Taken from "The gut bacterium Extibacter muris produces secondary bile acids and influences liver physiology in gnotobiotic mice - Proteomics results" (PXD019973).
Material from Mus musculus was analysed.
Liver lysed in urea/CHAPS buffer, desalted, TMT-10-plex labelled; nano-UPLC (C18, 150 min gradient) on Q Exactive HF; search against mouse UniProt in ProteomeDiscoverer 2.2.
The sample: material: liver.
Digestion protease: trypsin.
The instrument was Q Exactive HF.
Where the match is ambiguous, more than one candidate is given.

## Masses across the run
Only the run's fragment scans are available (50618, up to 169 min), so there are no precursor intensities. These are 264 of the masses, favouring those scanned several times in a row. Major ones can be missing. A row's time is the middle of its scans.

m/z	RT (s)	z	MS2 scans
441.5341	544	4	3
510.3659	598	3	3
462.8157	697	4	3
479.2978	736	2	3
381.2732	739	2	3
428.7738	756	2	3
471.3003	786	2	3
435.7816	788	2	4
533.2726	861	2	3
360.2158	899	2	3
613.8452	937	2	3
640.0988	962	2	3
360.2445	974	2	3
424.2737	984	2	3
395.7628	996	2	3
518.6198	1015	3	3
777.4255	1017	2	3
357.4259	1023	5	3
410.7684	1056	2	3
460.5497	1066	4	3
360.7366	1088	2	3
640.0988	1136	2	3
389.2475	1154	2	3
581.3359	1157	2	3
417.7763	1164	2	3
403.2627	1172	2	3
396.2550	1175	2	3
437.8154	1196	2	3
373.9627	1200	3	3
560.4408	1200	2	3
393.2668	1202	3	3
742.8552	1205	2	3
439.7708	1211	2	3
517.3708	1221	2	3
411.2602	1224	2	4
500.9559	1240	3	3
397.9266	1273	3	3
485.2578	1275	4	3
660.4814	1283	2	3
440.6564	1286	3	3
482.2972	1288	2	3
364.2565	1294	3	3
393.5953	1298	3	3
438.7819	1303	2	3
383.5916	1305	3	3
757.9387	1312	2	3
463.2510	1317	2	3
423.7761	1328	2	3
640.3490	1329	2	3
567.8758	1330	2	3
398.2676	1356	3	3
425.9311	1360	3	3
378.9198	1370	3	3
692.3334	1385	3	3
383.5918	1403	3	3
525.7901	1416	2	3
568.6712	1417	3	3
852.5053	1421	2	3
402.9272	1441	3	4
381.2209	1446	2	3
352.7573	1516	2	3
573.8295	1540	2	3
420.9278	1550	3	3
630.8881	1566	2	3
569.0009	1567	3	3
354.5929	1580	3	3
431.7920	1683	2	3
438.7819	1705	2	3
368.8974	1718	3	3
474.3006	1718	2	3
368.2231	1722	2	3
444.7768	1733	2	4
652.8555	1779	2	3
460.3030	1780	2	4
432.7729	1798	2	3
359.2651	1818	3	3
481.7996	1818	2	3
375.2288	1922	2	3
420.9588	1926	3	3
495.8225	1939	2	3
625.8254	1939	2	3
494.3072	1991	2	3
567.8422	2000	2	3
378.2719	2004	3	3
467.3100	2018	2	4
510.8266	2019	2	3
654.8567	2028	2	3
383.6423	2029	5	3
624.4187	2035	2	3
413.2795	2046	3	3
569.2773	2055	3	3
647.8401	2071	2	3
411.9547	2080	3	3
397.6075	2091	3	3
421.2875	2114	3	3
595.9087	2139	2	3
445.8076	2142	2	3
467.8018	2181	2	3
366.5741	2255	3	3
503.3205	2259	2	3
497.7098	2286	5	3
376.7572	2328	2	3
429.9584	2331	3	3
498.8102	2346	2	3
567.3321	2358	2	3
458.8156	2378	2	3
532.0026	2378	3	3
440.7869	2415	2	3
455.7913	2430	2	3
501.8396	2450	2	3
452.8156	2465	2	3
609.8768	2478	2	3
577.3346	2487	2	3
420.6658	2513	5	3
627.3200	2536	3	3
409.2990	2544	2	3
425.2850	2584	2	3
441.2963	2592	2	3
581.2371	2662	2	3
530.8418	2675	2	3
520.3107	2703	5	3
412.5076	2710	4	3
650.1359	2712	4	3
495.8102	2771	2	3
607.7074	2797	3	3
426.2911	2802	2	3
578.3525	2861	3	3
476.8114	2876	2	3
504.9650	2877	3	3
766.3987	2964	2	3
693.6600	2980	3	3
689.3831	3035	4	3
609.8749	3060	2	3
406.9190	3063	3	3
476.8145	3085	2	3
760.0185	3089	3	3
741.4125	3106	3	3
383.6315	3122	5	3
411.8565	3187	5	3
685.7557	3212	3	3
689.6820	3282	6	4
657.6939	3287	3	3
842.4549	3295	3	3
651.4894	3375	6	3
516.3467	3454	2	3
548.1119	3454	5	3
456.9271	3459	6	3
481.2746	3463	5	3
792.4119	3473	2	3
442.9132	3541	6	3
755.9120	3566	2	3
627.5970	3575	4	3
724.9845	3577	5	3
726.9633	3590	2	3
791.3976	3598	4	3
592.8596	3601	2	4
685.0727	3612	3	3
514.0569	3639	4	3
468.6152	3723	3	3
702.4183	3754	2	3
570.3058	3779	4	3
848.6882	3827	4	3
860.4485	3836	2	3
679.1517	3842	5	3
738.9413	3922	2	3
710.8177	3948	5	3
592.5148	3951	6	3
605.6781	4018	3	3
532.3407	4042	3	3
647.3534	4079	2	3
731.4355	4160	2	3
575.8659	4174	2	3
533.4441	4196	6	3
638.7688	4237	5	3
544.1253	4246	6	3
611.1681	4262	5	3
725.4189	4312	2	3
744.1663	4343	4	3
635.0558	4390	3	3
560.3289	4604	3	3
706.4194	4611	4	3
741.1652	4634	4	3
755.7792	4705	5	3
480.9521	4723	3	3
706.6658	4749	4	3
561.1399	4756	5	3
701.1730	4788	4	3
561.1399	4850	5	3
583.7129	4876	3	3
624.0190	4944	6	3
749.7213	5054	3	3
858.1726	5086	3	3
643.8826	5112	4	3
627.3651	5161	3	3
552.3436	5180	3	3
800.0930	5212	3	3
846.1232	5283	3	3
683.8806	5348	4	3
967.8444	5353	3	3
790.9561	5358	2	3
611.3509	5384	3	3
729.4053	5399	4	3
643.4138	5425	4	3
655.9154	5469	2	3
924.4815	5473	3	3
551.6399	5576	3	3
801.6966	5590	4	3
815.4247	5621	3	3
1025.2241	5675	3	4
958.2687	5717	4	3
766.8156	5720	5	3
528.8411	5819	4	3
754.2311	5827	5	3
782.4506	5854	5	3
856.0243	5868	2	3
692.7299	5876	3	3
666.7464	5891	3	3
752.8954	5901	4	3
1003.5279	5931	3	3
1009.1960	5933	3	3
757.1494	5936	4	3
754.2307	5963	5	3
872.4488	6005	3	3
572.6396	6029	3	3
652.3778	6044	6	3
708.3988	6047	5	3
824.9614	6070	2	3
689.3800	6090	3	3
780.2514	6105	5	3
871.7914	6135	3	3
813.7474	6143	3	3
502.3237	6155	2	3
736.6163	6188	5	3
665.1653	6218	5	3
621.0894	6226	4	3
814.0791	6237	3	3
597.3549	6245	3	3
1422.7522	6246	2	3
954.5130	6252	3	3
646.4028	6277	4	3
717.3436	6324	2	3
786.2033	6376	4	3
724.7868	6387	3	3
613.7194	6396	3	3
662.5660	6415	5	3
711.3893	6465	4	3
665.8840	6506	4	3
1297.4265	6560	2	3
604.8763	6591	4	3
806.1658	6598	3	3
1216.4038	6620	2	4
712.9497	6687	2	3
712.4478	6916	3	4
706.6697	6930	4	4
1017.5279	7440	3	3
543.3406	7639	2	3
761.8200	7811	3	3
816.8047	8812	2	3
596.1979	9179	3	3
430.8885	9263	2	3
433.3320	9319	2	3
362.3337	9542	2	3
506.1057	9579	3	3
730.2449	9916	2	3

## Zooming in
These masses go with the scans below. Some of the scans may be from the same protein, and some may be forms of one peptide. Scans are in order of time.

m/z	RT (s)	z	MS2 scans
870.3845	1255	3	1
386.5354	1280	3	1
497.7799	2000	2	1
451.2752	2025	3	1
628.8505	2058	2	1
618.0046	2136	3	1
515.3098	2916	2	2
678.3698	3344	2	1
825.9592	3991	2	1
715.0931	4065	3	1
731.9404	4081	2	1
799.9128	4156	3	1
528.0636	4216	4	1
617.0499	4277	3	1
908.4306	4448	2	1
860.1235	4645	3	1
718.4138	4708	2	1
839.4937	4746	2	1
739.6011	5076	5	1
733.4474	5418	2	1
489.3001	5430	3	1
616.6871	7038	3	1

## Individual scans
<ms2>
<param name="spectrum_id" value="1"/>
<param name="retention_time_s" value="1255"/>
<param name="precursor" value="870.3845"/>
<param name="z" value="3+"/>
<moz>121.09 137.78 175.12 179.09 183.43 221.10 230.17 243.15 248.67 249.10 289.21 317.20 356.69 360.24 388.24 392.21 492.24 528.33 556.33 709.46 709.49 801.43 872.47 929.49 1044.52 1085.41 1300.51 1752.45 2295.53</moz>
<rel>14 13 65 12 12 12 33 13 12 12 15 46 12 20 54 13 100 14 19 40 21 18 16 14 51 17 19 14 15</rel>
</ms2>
Top candidate: [TMT6plex]-SAPASSAAGDQHSQGSC[Carbamidomethyl]SSDSTER
Estimated probability: 90%
Source protein: YY1-associated factor 2 (Yaf2, Q99LW6)
Peaks accounted for: 492.24 [y4]; 175.12 [y1]; 388.24 [b2]; 1044.52 [b10]; 317.20 [b1]; 230.17 [cleaved tag]; 360.24 [a2]; 1300.51 [y12]; 556.33 [b4]; 801.43 [b7]; 1085.41 [y10]; 872.47 [b8]; 289.21 [a1]; 929.49 [b9]; 528.33 [a4]

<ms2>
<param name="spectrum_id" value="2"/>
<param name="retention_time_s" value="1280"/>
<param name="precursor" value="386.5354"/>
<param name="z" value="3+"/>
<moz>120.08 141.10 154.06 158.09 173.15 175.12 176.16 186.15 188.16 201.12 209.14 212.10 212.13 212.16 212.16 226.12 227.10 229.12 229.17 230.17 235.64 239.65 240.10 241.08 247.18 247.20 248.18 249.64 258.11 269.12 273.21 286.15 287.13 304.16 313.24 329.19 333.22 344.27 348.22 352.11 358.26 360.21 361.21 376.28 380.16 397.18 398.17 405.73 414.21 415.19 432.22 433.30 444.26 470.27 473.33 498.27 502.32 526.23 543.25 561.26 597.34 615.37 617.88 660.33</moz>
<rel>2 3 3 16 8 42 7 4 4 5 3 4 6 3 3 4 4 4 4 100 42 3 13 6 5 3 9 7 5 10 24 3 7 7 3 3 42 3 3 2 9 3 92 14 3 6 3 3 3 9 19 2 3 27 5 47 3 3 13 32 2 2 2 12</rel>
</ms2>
Top candidate: [TMT6plex]-MHVEQER
Estimated probability: 99%
Source protein: Scaffold attachment factor B1 (Safb, D3YXK2)
Peaks accounted for: 230.17 [cleaved tag]; 361.21 [b1]; 498.27 [b2]; 175.12 [y1]; 333.22 [a1]; 561.26 [y4]; 470.27 [a2]; 432.22 [y3]; 158.09 [y1-NH3]; 240.10 [int(EQ-H2O)]; 543.25 [y4-H2O]; 660.33 [y5]; 415.19 [y3-NH3]; 304.16 [y2]; 249.64 [b2++]; 287.13 [y2-NH3]; 201.12 [int(VE-CO)]; 258.11 [int(EQ)]; 229.12 [int(VE)]; 414.21 [y3-H2O]; 286.15 [y2-H2O]; 597.34 [b3]

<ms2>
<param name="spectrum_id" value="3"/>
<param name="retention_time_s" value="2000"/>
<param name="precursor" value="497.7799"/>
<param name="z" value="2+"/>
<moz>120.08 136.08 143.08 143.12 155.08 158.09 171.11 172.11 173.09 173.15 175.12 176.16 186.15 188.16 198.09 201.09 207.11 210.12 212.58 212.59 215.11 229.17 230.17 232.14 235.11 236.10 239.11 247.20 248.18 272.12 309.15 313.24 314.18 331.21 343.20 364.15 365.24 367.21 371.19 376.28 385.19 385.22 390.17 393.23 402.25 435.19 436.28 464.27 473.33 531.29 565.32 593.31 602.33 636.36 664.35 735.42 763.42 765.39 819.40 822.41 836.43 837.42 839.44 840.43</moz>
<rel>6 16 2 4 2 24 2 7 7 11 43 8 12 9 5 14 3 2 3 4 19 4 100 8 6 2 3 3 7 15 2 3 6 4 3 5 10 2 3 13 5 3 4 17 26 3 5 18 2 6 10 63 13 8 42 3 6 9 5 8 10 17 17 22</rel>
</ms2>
Top candidate: [TMT6plex]-YAEAVGR
Estimated probability: 99%
Source protein: Phosphoglycerate kinase 1 (Pgk1, P09411)
Peaks accounted for: 230.17 [cleaved tag]; 593.31 [b3]; 175.12 [y1]; 664.35 [b4]; 402.25 [y4]; 158.09 [y1-NH3]; 215.11 [y2-NH3]; 464.27 [b2]; 393.23 [b1]; 136.08 [imm Y]; 272.12 [int(AEA)]; 201.09 [int(AE)]; 602.33 [y6]; 365.24 [a1]; 565.32 [a3]; 232.14 [y2]; 636.36 [a4]; 173.09 [int(AE-CO)]; 763.42 [b5]; 531.29 [y5]; 314.18 [y3-NH3]; 436.28 [a2]; 331.21 [y3]; 143.12 [int(AV-CO)]; 735.42 [a5]; 385.22 [y4-NH3]; 371.19 [int(AEAV)]; 171.11 [int(AV)]

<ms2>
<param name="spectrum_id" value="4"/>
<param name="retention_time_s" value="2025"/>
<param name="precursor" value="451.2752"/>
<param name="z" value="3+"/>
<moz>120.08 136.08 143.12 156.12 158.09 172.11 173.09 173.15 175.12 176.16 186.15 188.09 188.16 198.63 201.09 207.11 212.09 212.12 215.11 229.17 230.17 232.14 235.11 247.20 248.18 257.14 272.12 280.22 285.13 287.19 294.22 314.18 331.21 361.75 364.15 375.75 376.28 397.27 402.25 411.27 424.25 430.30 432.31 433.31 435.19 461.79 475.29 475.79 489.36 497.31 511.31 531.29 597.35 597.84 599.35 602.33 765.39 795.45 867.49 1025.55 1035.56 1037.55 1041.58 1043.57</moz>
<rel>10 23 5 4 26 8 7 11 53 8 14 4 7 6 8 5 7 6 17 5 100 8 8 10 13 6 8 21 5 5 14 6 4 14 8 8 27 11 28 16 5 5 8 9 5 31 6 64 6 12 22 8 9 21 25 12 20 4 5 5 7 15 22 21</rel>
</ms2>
Compared with scan 3, this peptide measures about 357.26 Da heavier. Recurring here: that scan's y1, y2, y3, y4, y5 and y6.
Top candidate: [TMT6plex]-K[TMT6plex]YAEAVGR
Estimated probability: 99%
Source protein: Phosphoglycerate kinase 1 (Pgk1, P09411)
Peaks accounted for: 230.17 [cleaved tag]; 475.79 [b4++]; 175.12 [y1]; 402.25 [y4]; 158.09 [y1-NH3]; 136.08 [imm Y]; 511.31 [b5++]; 765.39 [y7]; 215.11 [y2-NH3]; 411.27 [b3++]; 294.22 [b1++]; 602.33 [y6]; 364.15 [int(YAE)]; 531.29 [y5]; 232.14 [y2]; 375.75 [b2++]; 272.12 [int(AEA)]; 257.14 [y5-H2O++]; 314.18 [y3-NH3]; 435.19 [int(YAEA)]; 331.21 [y3]

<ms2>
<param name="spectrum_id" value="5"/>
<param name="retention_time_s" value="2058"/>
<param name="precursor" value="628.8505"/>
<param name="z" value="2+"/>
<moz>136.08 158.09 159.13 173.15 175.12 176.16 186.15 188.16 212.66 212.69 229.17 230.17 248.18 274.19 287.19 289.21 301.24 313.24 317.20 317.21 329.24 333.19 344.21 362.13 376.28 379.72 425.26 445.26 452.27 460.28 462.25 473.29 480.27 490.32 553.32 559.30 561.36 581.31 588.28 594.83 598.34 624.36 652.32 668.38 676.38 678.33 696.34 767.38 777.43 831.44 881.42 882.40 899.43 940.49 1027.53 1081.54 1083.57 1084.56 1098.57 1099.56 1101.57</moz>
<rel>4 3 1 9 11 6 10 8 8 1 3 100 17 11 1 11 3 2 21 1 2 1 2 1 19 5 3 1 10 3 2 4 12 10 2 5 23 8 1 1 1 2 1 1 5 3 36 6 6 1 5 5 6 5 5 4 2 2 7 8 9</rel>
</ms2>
Top candidate: not identified

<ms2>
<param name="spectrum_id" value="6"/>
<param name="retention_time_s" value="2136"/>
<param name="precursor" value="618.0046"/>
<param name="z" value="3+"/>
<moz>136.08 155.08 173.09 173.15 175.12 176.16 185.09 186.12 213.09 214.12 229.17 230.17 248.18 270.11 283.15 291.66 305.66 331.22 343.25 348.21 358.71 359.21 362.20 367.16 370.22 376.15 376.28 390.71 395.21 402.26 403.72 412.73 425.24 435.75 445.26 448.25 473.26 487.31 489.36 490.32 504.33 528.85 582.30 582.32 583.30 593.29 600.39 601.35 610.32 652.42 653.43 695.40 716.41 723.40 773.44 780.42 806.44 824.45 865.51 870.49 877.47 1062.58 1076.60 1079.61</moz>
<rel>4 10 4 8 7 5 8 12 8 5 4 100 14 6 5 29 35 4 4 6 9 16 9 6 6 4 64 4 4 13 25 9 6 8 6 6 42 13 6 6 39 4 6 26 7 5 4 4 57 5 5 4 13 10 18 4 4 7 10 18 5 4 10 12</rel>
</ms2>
Top candidate: [TMT6plex]-ENHLTASPGPDQK[TMT6plex]
Estimated probability: 99%
Source protein: Cordon-bleu protein-like 1 (Cobll1, Q3UMF0)
Peaks accounted for: 230.17 [cleaved tag]; 376.28 [y1]; 610.32 [b3]; 473.26 [b2]; 504.33 [y2]; 305.66 [b3++]; 582.32 [a3]; 403.72 [b5-H2O++]; 773.44 [y5]; 870.49 [y6]; 359.21 [b1]; 716.41 [y4]; 487.31 [y2-NH3]; 155.08 [int(PG)]; 723.40 [b4]; 358.71 [y4++]; 362.20 [b4++]; 412.73 [b5++]; 435.75 [y6++]; 213.09 [int(PD)]; 185.09 [int(SP)]; 824.45 [b5]; 448.25 [b6++]; 445.26 [a2]; 270.11 [int(GPD)]; 367.16 [int(PGPD)]; 877.47 [b6-H2O]; 593.29 [b3-NH3]; 601.35 [y3-H2O]; 331.22 [a1]; 806.44 [b5-H2O]; 173.09 [int(TA)]; 695.40 [a4]

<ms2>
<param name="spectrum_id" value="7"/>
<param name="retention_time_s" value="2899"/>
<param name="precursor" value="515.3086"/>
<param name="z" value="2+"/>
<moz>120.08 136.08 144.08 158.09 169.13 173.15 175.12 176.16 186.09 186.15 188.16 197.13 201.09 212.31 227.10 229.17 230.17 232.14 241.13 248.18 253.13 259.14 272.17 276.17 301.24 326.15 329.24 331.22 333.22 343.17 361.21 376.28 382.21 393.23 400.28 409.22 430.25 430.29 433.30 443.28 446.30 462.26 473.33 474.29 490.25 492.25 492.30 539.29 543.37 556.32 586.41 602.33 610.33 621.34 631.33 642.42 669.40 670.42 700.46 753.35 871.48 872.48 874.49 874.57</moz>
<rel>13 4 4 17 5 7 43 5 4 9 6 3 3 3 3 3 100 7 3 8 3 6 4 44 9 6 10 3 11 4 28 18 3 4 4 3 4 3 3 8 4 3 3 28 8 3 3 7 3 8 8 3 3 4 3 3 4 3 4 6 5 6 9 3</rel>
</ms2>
Top candidate: [TMT6plex]-MLPVGQR
Estimated probability: 95%
Source protein: Cordon-bleu protein-like 1 (Cobll1, Q3UMF0)
Peaks accounted for: 230.17 [cleaved tag]; 175.12 [y1]; 361.21 [b1]; 474.29 [b2]; 158.09 [y1-NH3]; 333.22 [a1]; 556.32 [y5]; 539.29 [y5-NH3]; 669.40 [y6]; 343.17 [y3-NH3]; 446.30 [a2]; 670.42 [b4]; 642.42 [a4]; 382.21 [int(PVGQ)]

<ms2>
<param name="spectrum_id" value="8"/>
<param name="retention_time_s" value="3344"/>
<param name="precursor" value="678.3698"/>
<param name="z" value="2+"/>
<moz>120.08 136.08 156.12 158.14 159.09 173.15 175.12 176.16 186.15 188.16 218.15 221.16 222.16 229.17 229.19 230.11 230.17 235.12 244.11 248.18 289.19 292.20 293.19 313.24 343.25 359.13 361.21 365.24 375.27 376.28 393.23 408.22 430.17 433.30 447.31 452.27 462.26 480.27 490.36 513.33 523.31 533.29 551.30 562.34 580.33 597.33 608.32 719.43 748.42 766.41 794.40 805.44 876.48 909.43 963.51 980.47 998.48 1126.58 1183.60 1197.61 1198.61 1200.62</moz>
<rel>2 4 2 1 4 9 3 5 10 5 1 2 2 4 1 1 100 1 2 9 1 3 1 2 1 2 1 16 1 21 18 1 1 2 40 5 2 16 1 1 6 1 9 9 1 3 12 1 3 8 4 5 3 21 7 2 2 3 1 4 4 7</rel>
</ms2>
Top candidate: [TMT6plex]-YSAGWDAK[TMT6plex]
Estimated probability: 99%
Source protein: Retinol dehydrogenase 7 (Rdh7, O88451) (or a close relative)
Peaks accounted for: 230.17 [cleaved tag]; 447.31 [y2]; 376.28 [y1]; 909.43 [b6]; 393.23 [b1]; 480.27 [b2]; 365.24 [a1]; 608.32 [b4]; 562.34 [y3]; 551.30 [b3]; 766.41 [a5]; 963.51 [y7]; 523.31 [a3]; 452.27 [a2]; 805.44 [y5]; 159.09 [imm W]; 794.40 [b5]; 136.08 [imm Y]; 876.48 [y6]; 748.42 [y4]; 980.47 [b7]; 462.26 [b2-H2O]; 359.13 [int(GWD)]; 244.11 [int(GW)]; 533.29 [b3-H2O]; 430.17 [int(AGWD)]; 580.33 [a4]

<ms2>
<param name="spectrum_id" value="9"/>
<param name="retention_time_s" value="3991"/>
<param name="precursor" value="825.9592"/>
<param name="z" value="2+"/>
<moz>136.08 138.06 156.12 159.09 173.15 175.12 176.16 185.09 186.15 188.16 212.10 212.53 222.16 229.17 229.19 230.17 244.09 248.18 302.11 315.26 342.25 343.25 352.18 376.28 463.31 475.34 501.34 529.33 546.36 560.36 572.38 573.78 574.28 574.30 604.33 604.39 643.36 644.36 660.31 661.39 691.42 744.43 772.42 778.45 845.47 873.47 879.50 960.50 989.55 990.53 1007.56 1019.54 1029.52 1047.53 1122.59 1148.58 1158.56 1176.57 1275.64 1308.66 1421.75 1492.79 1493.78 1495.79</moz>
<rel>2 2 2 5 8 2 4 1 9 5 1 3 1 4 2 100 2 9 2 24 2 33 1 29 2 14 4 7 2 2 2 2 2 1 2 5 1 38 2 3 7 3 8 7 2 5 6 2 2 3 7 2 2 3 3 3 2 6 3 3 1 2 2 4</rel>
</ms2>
Top candidate: [TMT6plex]-LWDQTSSEVK[TMT6plex]
Estimated probability: 99%
Source protein: Retinol dehydrogenase 7 (Rdh7, O88451)
Peaks accounted for: 230.17 [cleaved tag]; 644.36 [b3]; 343.25 [b1]; 376.28 [y1]; 315.26 [a1]; 475.34 [y2]; 772.42 [b4]; 778.45 [y5]; 529.33 [b2]; 1007.56 [y7]; 691.42 [y4]; 1176.57 [b8]; 879.50 [y6]; 604.39 [y3]; 159.09 [imm W]; 873.47 [b5]; 501.34 [a2]; 1122.59 [y8]; 1308.66 [y9]; 1148.58 [a8]; 1275.64 [b9]; 990.53 [y7-NH3]; 744.43 [a4]; 1047.53 [b7]; 960.50 [b6]; 845.47 [a5]; 1019.54 [a7]; 1029.52 [b7-H2O]; 302.11 [int(WD)]; 989.55 [y7-H2O]; 244.09 [int(DQ)]; 1158.56 [b8-H2O]

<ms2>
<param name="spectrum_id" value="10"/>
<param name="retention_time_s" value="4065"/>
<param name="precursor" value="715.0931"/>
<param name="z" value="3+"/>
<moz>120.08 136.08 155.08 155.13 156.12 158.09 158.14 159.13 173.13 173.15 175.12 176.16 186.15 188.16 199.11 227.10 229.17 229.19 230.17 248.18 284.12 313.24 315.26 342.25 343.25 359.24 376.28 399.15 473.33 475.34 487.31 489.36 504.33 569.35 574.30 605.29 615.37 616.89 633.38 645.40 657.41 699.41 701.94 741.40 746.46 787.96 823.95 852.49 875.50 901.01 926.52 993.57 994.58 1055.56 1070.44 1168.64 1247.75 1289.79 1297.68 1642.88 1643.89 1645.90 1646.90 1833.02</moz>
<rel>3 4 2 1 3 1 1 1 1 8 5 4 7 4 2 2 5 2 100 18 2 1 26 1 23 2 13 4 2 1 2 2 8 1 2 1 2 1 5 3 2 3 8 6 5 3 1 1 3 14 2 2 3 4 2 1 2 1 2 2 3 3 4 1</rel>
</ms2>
Top candidate: [TMT6plex]-LPEGDLGK[TMT6plex]EIEQK[TMT6plex]
Estimated probability: 99%
Source protein: Eukaryotic translation initiation factor 5A-1 (Eif5a, P63242)
Peaks accounted for: 230.17 [cleaved tag]; 315.26 [a1]; 343.25 [b1]; 901.01 [y12++]; 376.28 [y1]; 701.94 [y8++]; 504.33 [y2]; 741.40 [b5]; 633.38 [y3]; 746.46 [y4]; 399.15 [int(PEGD)]; 875.50 [y5]; 699.41 [b9++]; 787.96 [y10++]; 645.40 [y7++]; 487.31 [y2-NH3]; 284.12 [int(PEG)]; 657.41 [int(LGK[TMT6plex]E)]; 615.37 [y3-H2O]; 569.35 [b3]; 616.89 [y6++]; 852.49 [y11++]; 1289.79 [y7]

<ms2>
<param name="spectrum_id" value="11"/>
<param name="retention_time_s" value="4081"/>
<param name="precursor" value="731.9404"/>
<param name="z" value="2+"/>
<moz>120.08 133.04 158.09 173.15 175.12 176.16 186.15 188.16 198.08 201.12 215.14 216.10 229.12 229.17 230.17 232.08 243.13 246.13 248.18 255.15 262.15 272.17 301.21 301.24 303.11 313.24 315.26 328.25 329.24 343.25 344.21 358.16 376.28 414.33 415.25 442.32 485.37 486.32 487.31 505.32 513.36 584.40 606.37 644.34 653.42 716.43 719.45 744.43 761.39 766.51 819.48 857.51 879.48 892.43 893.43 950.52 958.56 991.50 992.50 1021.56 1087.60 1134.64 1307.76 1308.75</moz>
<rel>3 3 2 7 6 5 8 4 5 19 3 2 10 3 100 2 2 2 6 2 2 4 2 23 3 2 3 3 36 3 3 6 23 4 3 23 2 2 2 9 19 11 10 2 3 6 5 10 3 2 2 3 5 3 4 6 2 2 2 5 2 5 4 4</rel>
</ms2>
Top candidate: [TMT6plex]-VLAAC[Carbamidomethyl]LTEK[TMT6plex]
Estimated probability: 99%
Source protein: Retinol dehydrogenase 7 (Rdh7, O88451) (or a close relative)
Peaks accounted for: 230.17 [cleaved tag]; 329.24 [b1]; 376.28 [y1]; 301.24 [a1]; 442.32 [b2]; 513.36 [b3]; 584.40 [b4]; 606.37 [y3]; 744.43 [b5]; 505.32 [y2]; 716.43 [a5]; 950.52 [y6]; 719.45 [y4]; 1021.56 [y7]; 1134.64 [y8]; 879.48 [y5]; 414.33 [a2]; 133.04 [imm C(cam)]; 857.51 [b6]; 303.11 [int(AAC[Carbamidomethyl])]; 215.14 [int(LT)]; 958.56 [b7]; 485.37 [a3]; 232.08 [int(AC[Carbamidomethyl])]; 1087.60 [b8]; 487.31 [y2-H2O]

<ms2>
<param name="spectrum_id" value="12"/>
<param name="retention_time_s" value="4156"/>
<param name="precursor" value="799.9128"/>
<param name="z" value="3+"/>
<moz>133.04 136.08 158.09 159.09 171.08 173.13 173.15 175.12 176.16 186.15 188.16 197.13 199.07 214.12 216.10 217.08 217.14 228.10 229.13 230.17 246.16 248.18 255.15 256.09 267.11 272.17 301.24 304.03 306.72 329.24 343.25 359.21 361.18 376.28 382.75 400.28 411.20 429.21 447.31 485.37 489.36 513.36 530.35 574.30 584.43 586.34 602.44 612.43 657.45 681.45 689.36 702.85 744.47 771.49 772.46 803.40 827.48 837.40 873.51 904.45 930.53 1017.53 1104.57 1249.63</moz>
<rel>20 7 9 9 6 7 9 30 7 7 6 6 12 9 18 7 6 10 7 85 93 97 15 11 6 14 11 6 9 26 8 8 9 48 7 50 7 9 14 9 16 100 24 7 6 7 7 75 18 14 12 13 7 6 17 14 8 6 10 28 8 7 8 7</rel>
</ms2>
Top candidate: none found
Several fragments fit a peptide of similar m/z: [TMT6plex]-VALVC[Carbamidomethyl]TGSEGSSITNSQLDAR, 3+, precursor 798.74. Ions: 175.12 [y1]; 246.16 [y2]; 361.18 [y3]; 400.28 [b2]; 513.36 [b3]; 612.43 [b4]; 689.36 [y6]; 772.46 [b5]; 803.40 [y7]; 873.51 [b6]; 904.45 [y8]; 930.53 [b7]; 1017.53 [y9]; 1104.57 [y10]

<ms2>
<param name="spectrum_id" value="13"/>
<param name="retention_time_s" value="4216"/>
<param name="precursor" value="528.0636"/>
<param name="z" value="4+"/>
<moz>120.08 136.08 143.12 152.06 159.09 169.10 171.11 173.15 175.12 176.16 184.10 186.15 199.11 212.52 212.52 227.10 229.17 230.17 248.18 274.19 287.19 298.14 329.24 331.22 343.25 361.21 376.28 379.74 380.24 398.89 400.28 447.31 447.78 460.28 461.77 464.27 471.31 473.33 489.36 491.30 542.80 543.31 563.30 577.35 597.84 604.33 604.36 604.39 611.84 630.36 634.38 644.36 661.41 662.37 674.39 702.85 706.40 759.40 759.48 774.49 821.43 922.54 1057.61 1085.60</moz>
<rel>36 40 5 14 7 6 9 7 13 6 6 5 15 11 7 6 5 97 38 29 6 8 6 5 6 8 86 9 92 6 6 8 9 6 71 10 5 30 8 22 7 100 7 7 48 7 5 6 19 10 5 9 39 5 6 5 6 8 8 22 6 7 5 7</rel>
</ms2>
Top candidate: [TMT6plex]-GK[TMT6plex]DYYHILGIDK[TMT6plex]
Estimated probability: 99%
Source protein: DnaJ homolog subfamily B member 4 (Dnajb4, Q9D832)
Peaks accounted for: 543.31 [b5++]; 230.17 [cleaved tag]; 380.24 [b3++]; 376.28 [y1]; 461.77 [b4++]; 136.08 [imm Y]; 661.41 [y4]; 491.30 [y2]; 774.49 [y5]; 611.84 [b6++]; 171.11 [int(LG)]; 759.48 [b3]; 922.54 [b4]; 1085.60 [b5]; 287.19 [b1]; 604.39 [y3]; 1057.61 [a5]; 143.12 [int(LG-CO)]

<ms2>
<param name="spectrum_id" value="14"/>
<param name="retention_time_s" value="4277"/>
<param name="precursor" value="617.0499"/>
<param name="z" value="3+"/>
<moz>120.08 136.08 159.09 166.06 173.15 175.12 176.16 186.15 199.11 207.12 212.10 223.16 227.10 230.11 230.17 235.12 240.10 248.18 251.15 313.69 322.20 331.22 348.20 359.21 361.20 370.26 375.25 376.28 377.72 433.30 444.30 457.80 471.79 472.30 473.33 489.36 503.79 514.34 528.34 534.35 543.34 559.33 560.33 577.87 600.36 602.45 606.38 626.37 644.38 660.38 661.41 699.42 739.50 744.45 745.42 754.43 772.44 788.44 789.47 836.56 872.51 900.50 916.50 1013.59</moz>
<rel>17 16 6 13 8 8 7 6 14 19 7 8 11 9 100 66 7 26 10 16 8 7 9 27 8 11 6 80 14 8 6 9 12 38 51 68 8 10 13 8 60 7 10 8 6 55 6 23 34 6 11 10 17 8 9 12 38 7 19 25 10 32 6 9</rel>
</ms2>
Top candidate: [TMT6plex]-ELATQQLPHLLK[TMT6plex]
Estimated probability: 99%
Source protein: Protein S100-A13 (S100a13, P97352)
Peaks accounted for: 230.17 [cleaved tag]; 376.28 [y1]; 489.36 [y2]; 235.12 [int(PH)]; 543.34 [b3]; 602.45 [y3]; 772.44 [b5]; 472.30 [b2]; 644.38 [b4]; 900.50 [b6]; 359.21 [b1]; 836.56 [y5]; 626.37 [b4-H2O]; 207.12 [int(PH-CO)]; 739.50 [y4]; 754.43 [b5-H2O]; 370.26 [y4++]; 251.15 [int(HL)]; 872.51 [a6]; 1013.59 [b7]; 348.20 [int(LPH)]; 230.11 [int(TQ)]; 744.45 [a5]; 223.16 [int(HL-CO)]; 331.22 [a1]; 212.10 [int(TQ-H2O)]; 444.30 [a2]

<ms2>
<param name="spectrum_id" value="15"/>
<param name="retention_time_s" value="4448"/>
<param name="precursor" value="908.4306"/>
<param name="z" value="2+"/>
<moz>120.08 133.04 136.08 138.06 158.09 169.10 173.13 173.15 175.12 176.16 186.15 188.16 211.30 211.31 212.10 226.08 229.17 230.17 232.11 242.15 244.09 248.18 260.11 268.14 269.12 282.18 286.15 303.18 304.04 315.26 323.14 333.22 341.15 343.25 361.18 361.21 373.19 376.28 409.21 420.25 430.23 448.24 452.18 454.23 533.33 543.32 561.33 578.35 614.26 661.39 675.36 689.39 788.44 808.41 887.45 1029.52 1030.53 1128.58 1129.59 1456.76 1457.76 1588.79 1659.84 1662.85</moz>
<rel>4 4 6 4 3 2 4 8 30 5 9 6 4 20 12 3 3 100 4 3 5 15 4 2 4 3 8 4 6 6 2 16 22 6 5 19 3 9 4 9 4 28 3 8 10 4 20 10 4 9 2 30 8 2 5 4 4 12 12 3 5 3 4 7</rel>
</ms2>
Top candidate: not identified

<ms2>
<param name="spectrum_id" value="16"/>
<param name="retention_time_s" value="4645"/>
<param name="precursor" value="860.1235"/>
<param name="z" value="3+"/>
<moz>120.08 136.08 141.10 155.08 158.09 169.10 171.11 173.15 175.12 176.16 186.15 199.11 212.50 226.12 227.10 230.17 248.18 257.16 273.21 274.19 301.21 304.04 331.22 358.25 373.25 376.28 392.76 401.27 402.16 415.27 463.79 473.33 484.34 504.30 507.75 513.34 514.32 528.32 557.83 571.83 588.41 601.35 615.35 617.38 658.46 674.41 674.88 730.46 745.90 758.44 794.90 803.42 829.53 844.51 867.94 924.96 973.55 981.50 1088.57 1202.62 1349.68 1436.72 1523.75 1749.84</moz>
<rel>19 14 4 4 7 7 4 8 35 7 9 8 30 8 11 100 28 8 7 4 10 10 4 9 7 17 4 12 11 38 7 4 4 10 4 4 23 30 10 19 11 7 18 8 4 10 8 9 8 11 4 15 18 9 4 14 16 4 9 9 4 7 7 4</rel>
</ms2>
Top candidate: [TMT6plex]-AK[TMT6plex]GNPESSFNDENLLMVVR
Estimated probability: 90%
Source protein: Cytochrome P450 2D9 (Cyp2d9, P11714)
Peaks accounted for: 230.17 [cleaved tag]; 415.27 [b4++]; 175.12 [y1]; 528.32 [b6++]; 571.83 [b7++]; 120.08 [imm F]; 829.53 [b4]; 615.35 [b8++]; 973.55 [y8]; 803.42 [b11++]; 924.96 [b13++]; 227.10 [int(PE)]; 301.21 [b1]; 504.30 [y4]; 1088.57 [y9]; 844.51 [y7]; 1202.62 [y10]; 358.25 [b3++]; 730.46 [y6]; 745.90 [b10++]; 617.38 [y5]; 199.11 [int(PE-CO)]; 257.16 [y2-NH3]; 1436.72 [y12]; 373.25 [y3]; 273.21 [a1]; 463.79 [b5++]; 158.09 [y1-NH3]; 1523.75 [y13]; 794.90 [b11-NH3++]; 274.19 [y2]; 658.46 [b2]; 867.94 [b12++]; 1349.68 [y11]; 981.50 [b14++]; 1749.84 [y15]

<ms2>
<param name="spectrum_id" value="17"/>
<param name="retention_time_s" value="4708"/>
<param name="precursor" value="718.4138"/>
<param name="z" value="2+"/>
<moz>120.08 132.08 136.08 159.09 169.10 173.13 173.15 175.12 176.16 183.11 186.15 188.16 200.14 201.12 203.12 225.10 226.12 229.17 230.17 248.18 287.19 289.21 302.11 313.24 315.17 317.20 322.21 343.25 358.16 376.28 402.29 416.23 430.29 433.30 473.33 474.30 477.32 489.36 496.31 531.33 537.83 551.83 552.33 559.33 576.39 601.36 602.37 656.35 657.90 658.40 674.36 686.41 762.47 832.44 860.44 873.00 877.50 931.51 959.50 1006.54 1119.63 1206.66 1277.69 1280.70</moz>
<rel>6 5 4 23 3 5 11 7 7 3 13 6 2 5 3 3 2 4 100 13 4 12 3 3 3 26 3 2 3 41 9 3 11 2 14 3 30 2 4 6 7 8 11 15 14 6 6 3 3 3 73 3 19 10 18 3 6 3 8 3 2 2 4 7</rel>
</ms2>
Top candidate: [TMT6plex]-SLEDWVTK[TMT6plex]
Estimated probability: 99%
Source protein: Cytochrome P450 2D9 (Cyp2d9, P11714) (or a close relative)
Peaks accounted for: 230.17 [cleaved tag]; 674.36 [b4]; 376.28 [y1]; 477.32 [y2]; 317.20 [b1]; 159.09 [imm W]; 762.47 [y4]; 860.44 [b5]; 559.33 [b3]; 576.39 [y3]; 289.21 [a1]; 430.29 [b2]; 832.44 [a5]; 402.29 [a2]; 959.50 [b6]; 877.50 [y5]; 531.33 [a3]; 173.13 [int(VT-CO)]; 201.12 [int(VT)]; 931.51 [a6]; 183.11 [int(VT-H2O)]; 1006.54 [y6]; 656.35 [b4-H2O]; 358.16 [int(LED)]; 302.11 [int(DW)]; 1119.63 [y7]

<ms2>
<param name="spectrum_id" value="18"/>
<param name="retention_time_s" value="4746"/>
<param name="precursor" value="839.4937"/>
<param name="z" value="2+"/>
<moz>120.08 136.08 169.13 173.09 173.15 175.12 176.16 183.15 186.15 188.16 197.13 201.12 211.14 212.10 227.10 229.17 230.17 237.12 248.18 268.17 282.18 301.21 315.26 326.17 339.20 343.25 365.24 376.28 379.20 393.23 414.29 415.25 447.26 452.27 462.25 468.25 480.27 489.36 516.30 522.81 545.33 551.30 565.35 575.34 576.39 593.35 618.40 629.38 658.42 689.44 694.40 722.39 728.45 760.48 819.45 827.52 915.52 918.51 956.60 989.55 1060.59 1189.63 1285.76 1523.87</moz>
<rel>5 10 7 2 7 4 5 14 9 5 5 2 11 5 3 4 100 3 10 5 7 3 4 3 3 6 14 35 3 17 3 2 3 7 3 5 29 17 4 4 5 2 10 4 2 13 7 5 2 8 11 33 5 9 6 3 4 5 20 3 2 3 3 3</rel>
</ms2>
Top candidate: [TMT6plex]-YSLEPVAAELK[TMT6plex]
Estimated probability: 99%
Source protein: Phosphoglycerate kinase 1 (Pgk1, P09411)
Peaks accounted for: 230.17 [cleaved tag]; 376.28 [y1]; 722.39 [b4]; 480.27 [b2]; 956.60 [y7]; 489.36 [y2]; 393.23 [b1]; 365.24 [a1]; 593.35 [b3]; 694.40 [a4]; 565.35 [a3]; 136.08 [imm Y]; 760.48 [y5]; 689.44 [y4]; 618.40 [y3]; 452.27 [a2]; 169.13 [int(PV-CO)]; 819.45 [b5]; 468.25 [int(PVAAE)]; 197.13 [int(PV)]; 918.51 [b6]; 268.17 [int(PVA)]; 575.34 [b3-H2O]; 462.25 [b2-H2O]; 989.55 [b7]; 227.10 [int(EP)]; 339.20 [int(PVAA)]; 1285.76 [y10]; 326.17 [int(EPV)]; 1189.63 [b9]; 201.12 [int(SL)]; 1060.59 [b8]
Looks chimeric with: [TMT6plex]-GQTLVVQFTVK[TMT6plex], 2+, precursor 839.52. Ions: 415.25 [b2]; 516.30 [b3]; 576.39 [y3]; 629.38 [b4]; 728.45 [b5]; 827.52 [b6]

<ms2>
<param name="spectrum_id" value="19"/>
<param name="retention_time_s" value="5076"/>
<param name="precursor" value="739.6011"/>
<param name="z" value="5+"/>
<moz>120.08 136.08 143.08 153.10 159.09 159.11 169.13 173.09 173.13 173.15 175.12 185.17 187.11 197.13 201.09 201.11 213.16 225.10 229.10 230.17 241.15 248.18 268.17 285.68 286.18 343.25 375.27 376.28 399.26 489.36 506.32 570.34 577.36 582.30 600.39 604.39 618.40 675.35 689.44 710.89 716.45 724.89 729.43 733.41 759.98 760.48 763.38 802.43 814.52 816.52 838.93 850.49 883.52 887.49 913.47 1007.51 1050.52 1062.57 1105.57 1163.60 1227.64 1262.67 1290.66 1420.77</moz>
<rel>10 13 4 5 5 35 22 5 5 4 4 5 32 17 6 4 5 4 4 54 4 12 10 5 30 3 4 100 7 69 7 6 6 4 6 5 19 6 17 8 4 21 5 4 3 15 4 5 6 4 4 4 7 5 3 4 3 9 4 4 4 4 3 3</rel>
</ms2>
Against scan 18, the neutral mass is about 2016.00 Da heavier. Recurring here: scan 18's y1, y2, y3, y4 and y5.
Top candidate: SVVLMSHLGRPDGVPMPDK[TMT6plex]YSLEPVAAELK[TMT6plex]
Estimated probability: 90%
Source protein: Phosphoglycerate kinase 1 (Pgk1, P09411)
Peaks accounted for: 376.28 [y1]; 489.36 [y2]; 230.17 [cleaved tag]; 159.11 [a2]; 187.11 [b2]; 286.18 [b3]; 169.13 [int(VP-CO)]; 724.89 [b14++]; 618.40 [y3]; 197.13 [int(VP)]; 689.44 [y4]; 760.48 [y5]; 136.08 [imm Y]; 268.17 [b3-H2O]; 399.26 [b4]; 600.39 [y3-H2O]; 675.35 [b13++]; 570.34 [int(PDK[TMT6plex])]; 201.09 [int(AE)]; 185.17 [int(VL-CO)]; 213.16 [int(VL)]; 173.09 [int(AE-CO)]; 143.08 [int(AA)]; 838.93 [b16++]; 225.10 [int(SH)]; 201.11 [int(PM-CO)]; 229.10 [int(PM)]; 733.41 [int(PDK[TMT6plex]Y)]; 913.47 [b23+++]

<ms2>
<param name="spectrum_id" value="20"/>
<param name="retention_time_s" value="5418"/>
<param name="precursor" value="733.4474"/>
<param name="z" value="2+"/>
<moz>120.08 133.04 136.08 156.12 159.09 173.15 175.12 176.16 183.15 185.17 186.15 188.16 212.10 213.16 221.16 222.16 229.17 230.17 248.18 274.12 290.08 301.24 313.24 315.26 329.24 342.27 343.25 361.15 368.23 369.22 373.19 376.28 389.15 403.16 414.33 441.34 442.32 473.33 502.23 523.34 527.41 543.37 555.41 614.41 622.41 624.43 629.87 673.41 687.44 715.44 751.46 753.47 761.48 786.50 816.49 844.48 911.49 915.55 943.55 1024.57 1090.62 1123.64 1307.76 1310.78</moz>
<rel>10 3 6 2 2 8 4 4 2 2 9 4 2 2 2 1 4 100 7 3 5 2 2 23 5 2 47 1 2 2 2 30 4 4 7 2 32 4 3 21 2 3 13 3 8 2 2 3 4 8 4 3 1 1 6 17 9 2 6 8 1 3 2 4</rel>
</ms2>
Top candidate: [TMT6plex]-LVLC[Carbamidomethyl]EVFK[TMT6plex]
Estimated probability: 99%
Source protein: Glutamine synthetase (Glul, P15105)
Peaks accounted for: 230.17 [cleaved tag]; 343.25 [b1]; 442.32 [b2]; 376.28 [y1]; 315.26 [a1]; 523.34 [y2]; 844.48 [b5]; 555.41 [b3]; 120.08 [imm F]; 911.49 [y5]; 715.44 [b4]; 622.41 [y3]; 1024.57 [y6]; 414.33 [a2]; 816.49 [a5]; 943.55 [b6]; 290.08 [int(C[Carbamidomethyl]E)]; 389.15 [int(C[Carbamidomethyl]EV)]; 403.16 [int(LC[Carbamidomethyl]E)]; 751.46 [y4]; 687.44 [a4]; 502.23 [int(VLC[Carbamidomethyl]E)]; 133.04 [imm C(cam)]; 1123.64 [y7]; 274.12 [int(LC[Carbamidomethyl])]; 915.55 [a6]; 185.17 [int(VL-CO)]; 373.19 [int(VLC[Carbamidomethyl])]; 213.16 [int(VL)]; 527.41 [a3]; 1090.62 [b7]

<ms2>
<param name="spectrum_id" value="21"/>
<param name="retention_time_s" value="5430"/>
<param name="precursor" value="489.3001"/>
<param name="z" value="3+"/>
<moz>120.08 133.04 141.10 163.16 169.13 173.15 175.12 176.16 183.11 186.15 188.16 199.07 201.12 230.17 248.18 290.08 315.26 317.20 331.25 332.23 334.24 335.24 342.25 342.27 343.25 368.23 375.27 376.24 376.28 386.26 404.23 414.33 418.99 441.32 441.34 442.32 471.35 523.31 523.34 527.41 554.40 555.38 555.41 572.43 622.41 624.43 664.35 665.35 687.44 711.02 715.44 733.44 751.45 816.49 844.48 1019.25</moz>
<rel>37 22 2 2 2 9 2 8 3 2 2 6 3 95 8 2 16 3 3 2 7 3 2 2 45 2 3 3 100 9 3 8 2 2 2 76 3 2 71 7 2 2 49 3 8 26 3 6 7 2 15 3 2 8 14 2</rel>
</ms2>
Same neutral mass as scan 20, at another charge and at about the same time. Recurring here: scan 20's b2, b3, b4, b5, y1, y2, y3 and y4.
Top candidate: [TMT6plex]-LVLC[Carbamidomethyl]EVFK[TMT6plex]
Estimated probability: 99%
Source protein: Glutamine synthetase (Glul, P15105)
Peaks accounted for: 376.28 [y1]; 230.17 [cleaved tag]; 442.32 [b2]; 523.34 [y2]; 555.41 [b3]; 343.25 [b1]; 120.08 [imm F]; 133.04 [imm C(cam)]; 315.26 [a1]; 715.44 [b4]; 844.48 [b5]; 622.41 [y3]; 414.33 [a2]; 816.49 [a5]; 687.44 [a4]; 527.41 [a3]; 733.44 [y4-H2O]; 290.08 [int(C[Carbamidomethyl]E)]; 751.45 [y4]

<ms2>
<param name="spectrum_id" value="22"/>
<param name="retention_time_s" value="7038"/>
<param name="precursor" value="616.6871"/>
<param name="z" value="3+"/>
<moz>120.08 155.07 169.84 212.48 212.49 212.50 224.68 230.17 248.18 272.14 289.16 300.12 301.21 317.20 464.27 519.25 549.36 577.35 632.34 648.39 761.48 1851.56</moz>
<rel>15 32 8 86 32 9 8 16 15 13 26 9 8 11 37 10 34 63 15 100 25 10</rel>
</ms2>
Top candidate: [TMT6plex]-SFIAILDNLLTENR
Estimated probability: 99%
Source protein: Cytochrome P450 2D9 (Cyp2d9, P11714)
Peaks accounted for: 648.39 [b4]; 577.35 [b3]; 464.27 [b2]; 549.36 [a3]; 289.16 [y2]; 761.48 [b5]; 230.17 [cleaved tag]; 120.08 [imm F]; 632.34 [y5]; 272.14 [y2-NH3]; 317.20 [b1]; 519.25 [y4]

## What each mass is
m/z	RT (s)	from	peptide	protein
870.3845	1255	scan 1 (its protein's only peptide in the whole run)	[TMT6plex]-SAPASSAAGDQHSQGSC[Carbamidomethyl]SSDSTER	Yaf2 (rests on one peptide)
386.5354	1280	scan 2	[TMT6plex]-MHVEQER	Safb
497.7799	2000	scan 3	[TMT6plex]-YAEAVGR	Pgk1
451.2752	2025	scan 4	[TMT6plex]-K[TMT6plex]YAEAVGR	Pgk1
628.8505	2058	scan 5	unlabelled	-
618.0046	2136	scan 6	[TMT6plex]-ENHLTASPGPDQK[TMT6plex]	Cobll1
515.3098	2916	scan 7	[TMT6plex]-MLPVGQR	Cobll1
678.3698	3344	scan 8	[TMT6plex]-YSAGWDAK[TMT6plex]	Rdh7 (or a close relative)
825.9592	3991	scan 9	[TMT6plex]-LWDQTSSEVK[TMT6plex]	Rdh7
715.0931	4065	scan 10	[TMT6plex]-LPEGDLGK[TMT6plex]EIEQK[TMT6plex]	Eif5a
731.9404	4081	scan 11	[TMT6plex]-VLAAC[Carbamidomethyl]LTEK[TMT6plex]	Rdh7 (or a close relative)
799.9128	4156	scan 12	unlabelled	-
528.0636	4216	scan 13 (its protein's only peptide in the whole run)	[TMT6plex]-GK[TMT6plex]DYYHILGIDK[TMT6plex]	Dnajb4 (rests on one peptide)
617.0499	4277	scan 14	[TMT6plex]-ELATQQLPHLLK[TMT6plex]	S100a13
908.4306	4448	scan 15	unlabelled	-
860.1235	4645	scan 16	[TMT6plex]-AK[TMT6plex]GNPESSFNDENLLMVVR	Cyp2d9
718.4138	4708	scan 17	[TMT6plex]-SLEDWVTK[TMT6plex]	Cyp2d9 (or a close relative)
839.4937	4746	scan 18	[TMT6plex]-YSLEPVAAELK[TMT6plex]	Pgk1
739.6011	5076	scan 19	SVVLMSHLGRPDGVPMPDK[TMT6plex]YSLEPVAAELK[TMT6plex]	Pgk1
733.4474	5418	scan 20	[TMT6plex]-LVLC[Carbamidomethyl]EVFK[TMT6plex]	Glul
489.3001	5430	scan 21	[TMT6plex]-LVLC[Carbamidomethyl]EVFK[TMT6plex]	Glul
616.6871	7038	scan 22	[TMT6plex]-SFIAILDNLLTENR	Cyp2d9

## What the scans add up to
- Scans 3, 4, 18 and 19: 4 peptides of Phosphoglycerate kinase 1 (Pgk1, P09411). These scans cover residues 57-86 and 323-330 of its 417 residues.
- Scans 6 and 7: 2 peptides of Cordon-bleu protein-like 1 (Cobll1, Q3UMF0). These scans cover residues 660-672 and 844-850 of its 1273 residues.
- Scans 8, 9 and 11: 3 peptides of Retinol dehydrogenase 7 (Rdh7, O88451). These scans cover residues 56-64, 225-234 and 280-287 of its 316 residues. 2 of the peptides could also come from a close relative.
- Scans 16, 17 and 22: 3 peptides of Cytochrome P450 2D9 (Cyp2d9, P11714). These scans cover residues 151-158, 249-262 and 285-303 of its 504 residues. 1 of the peptides could also come from a close relative.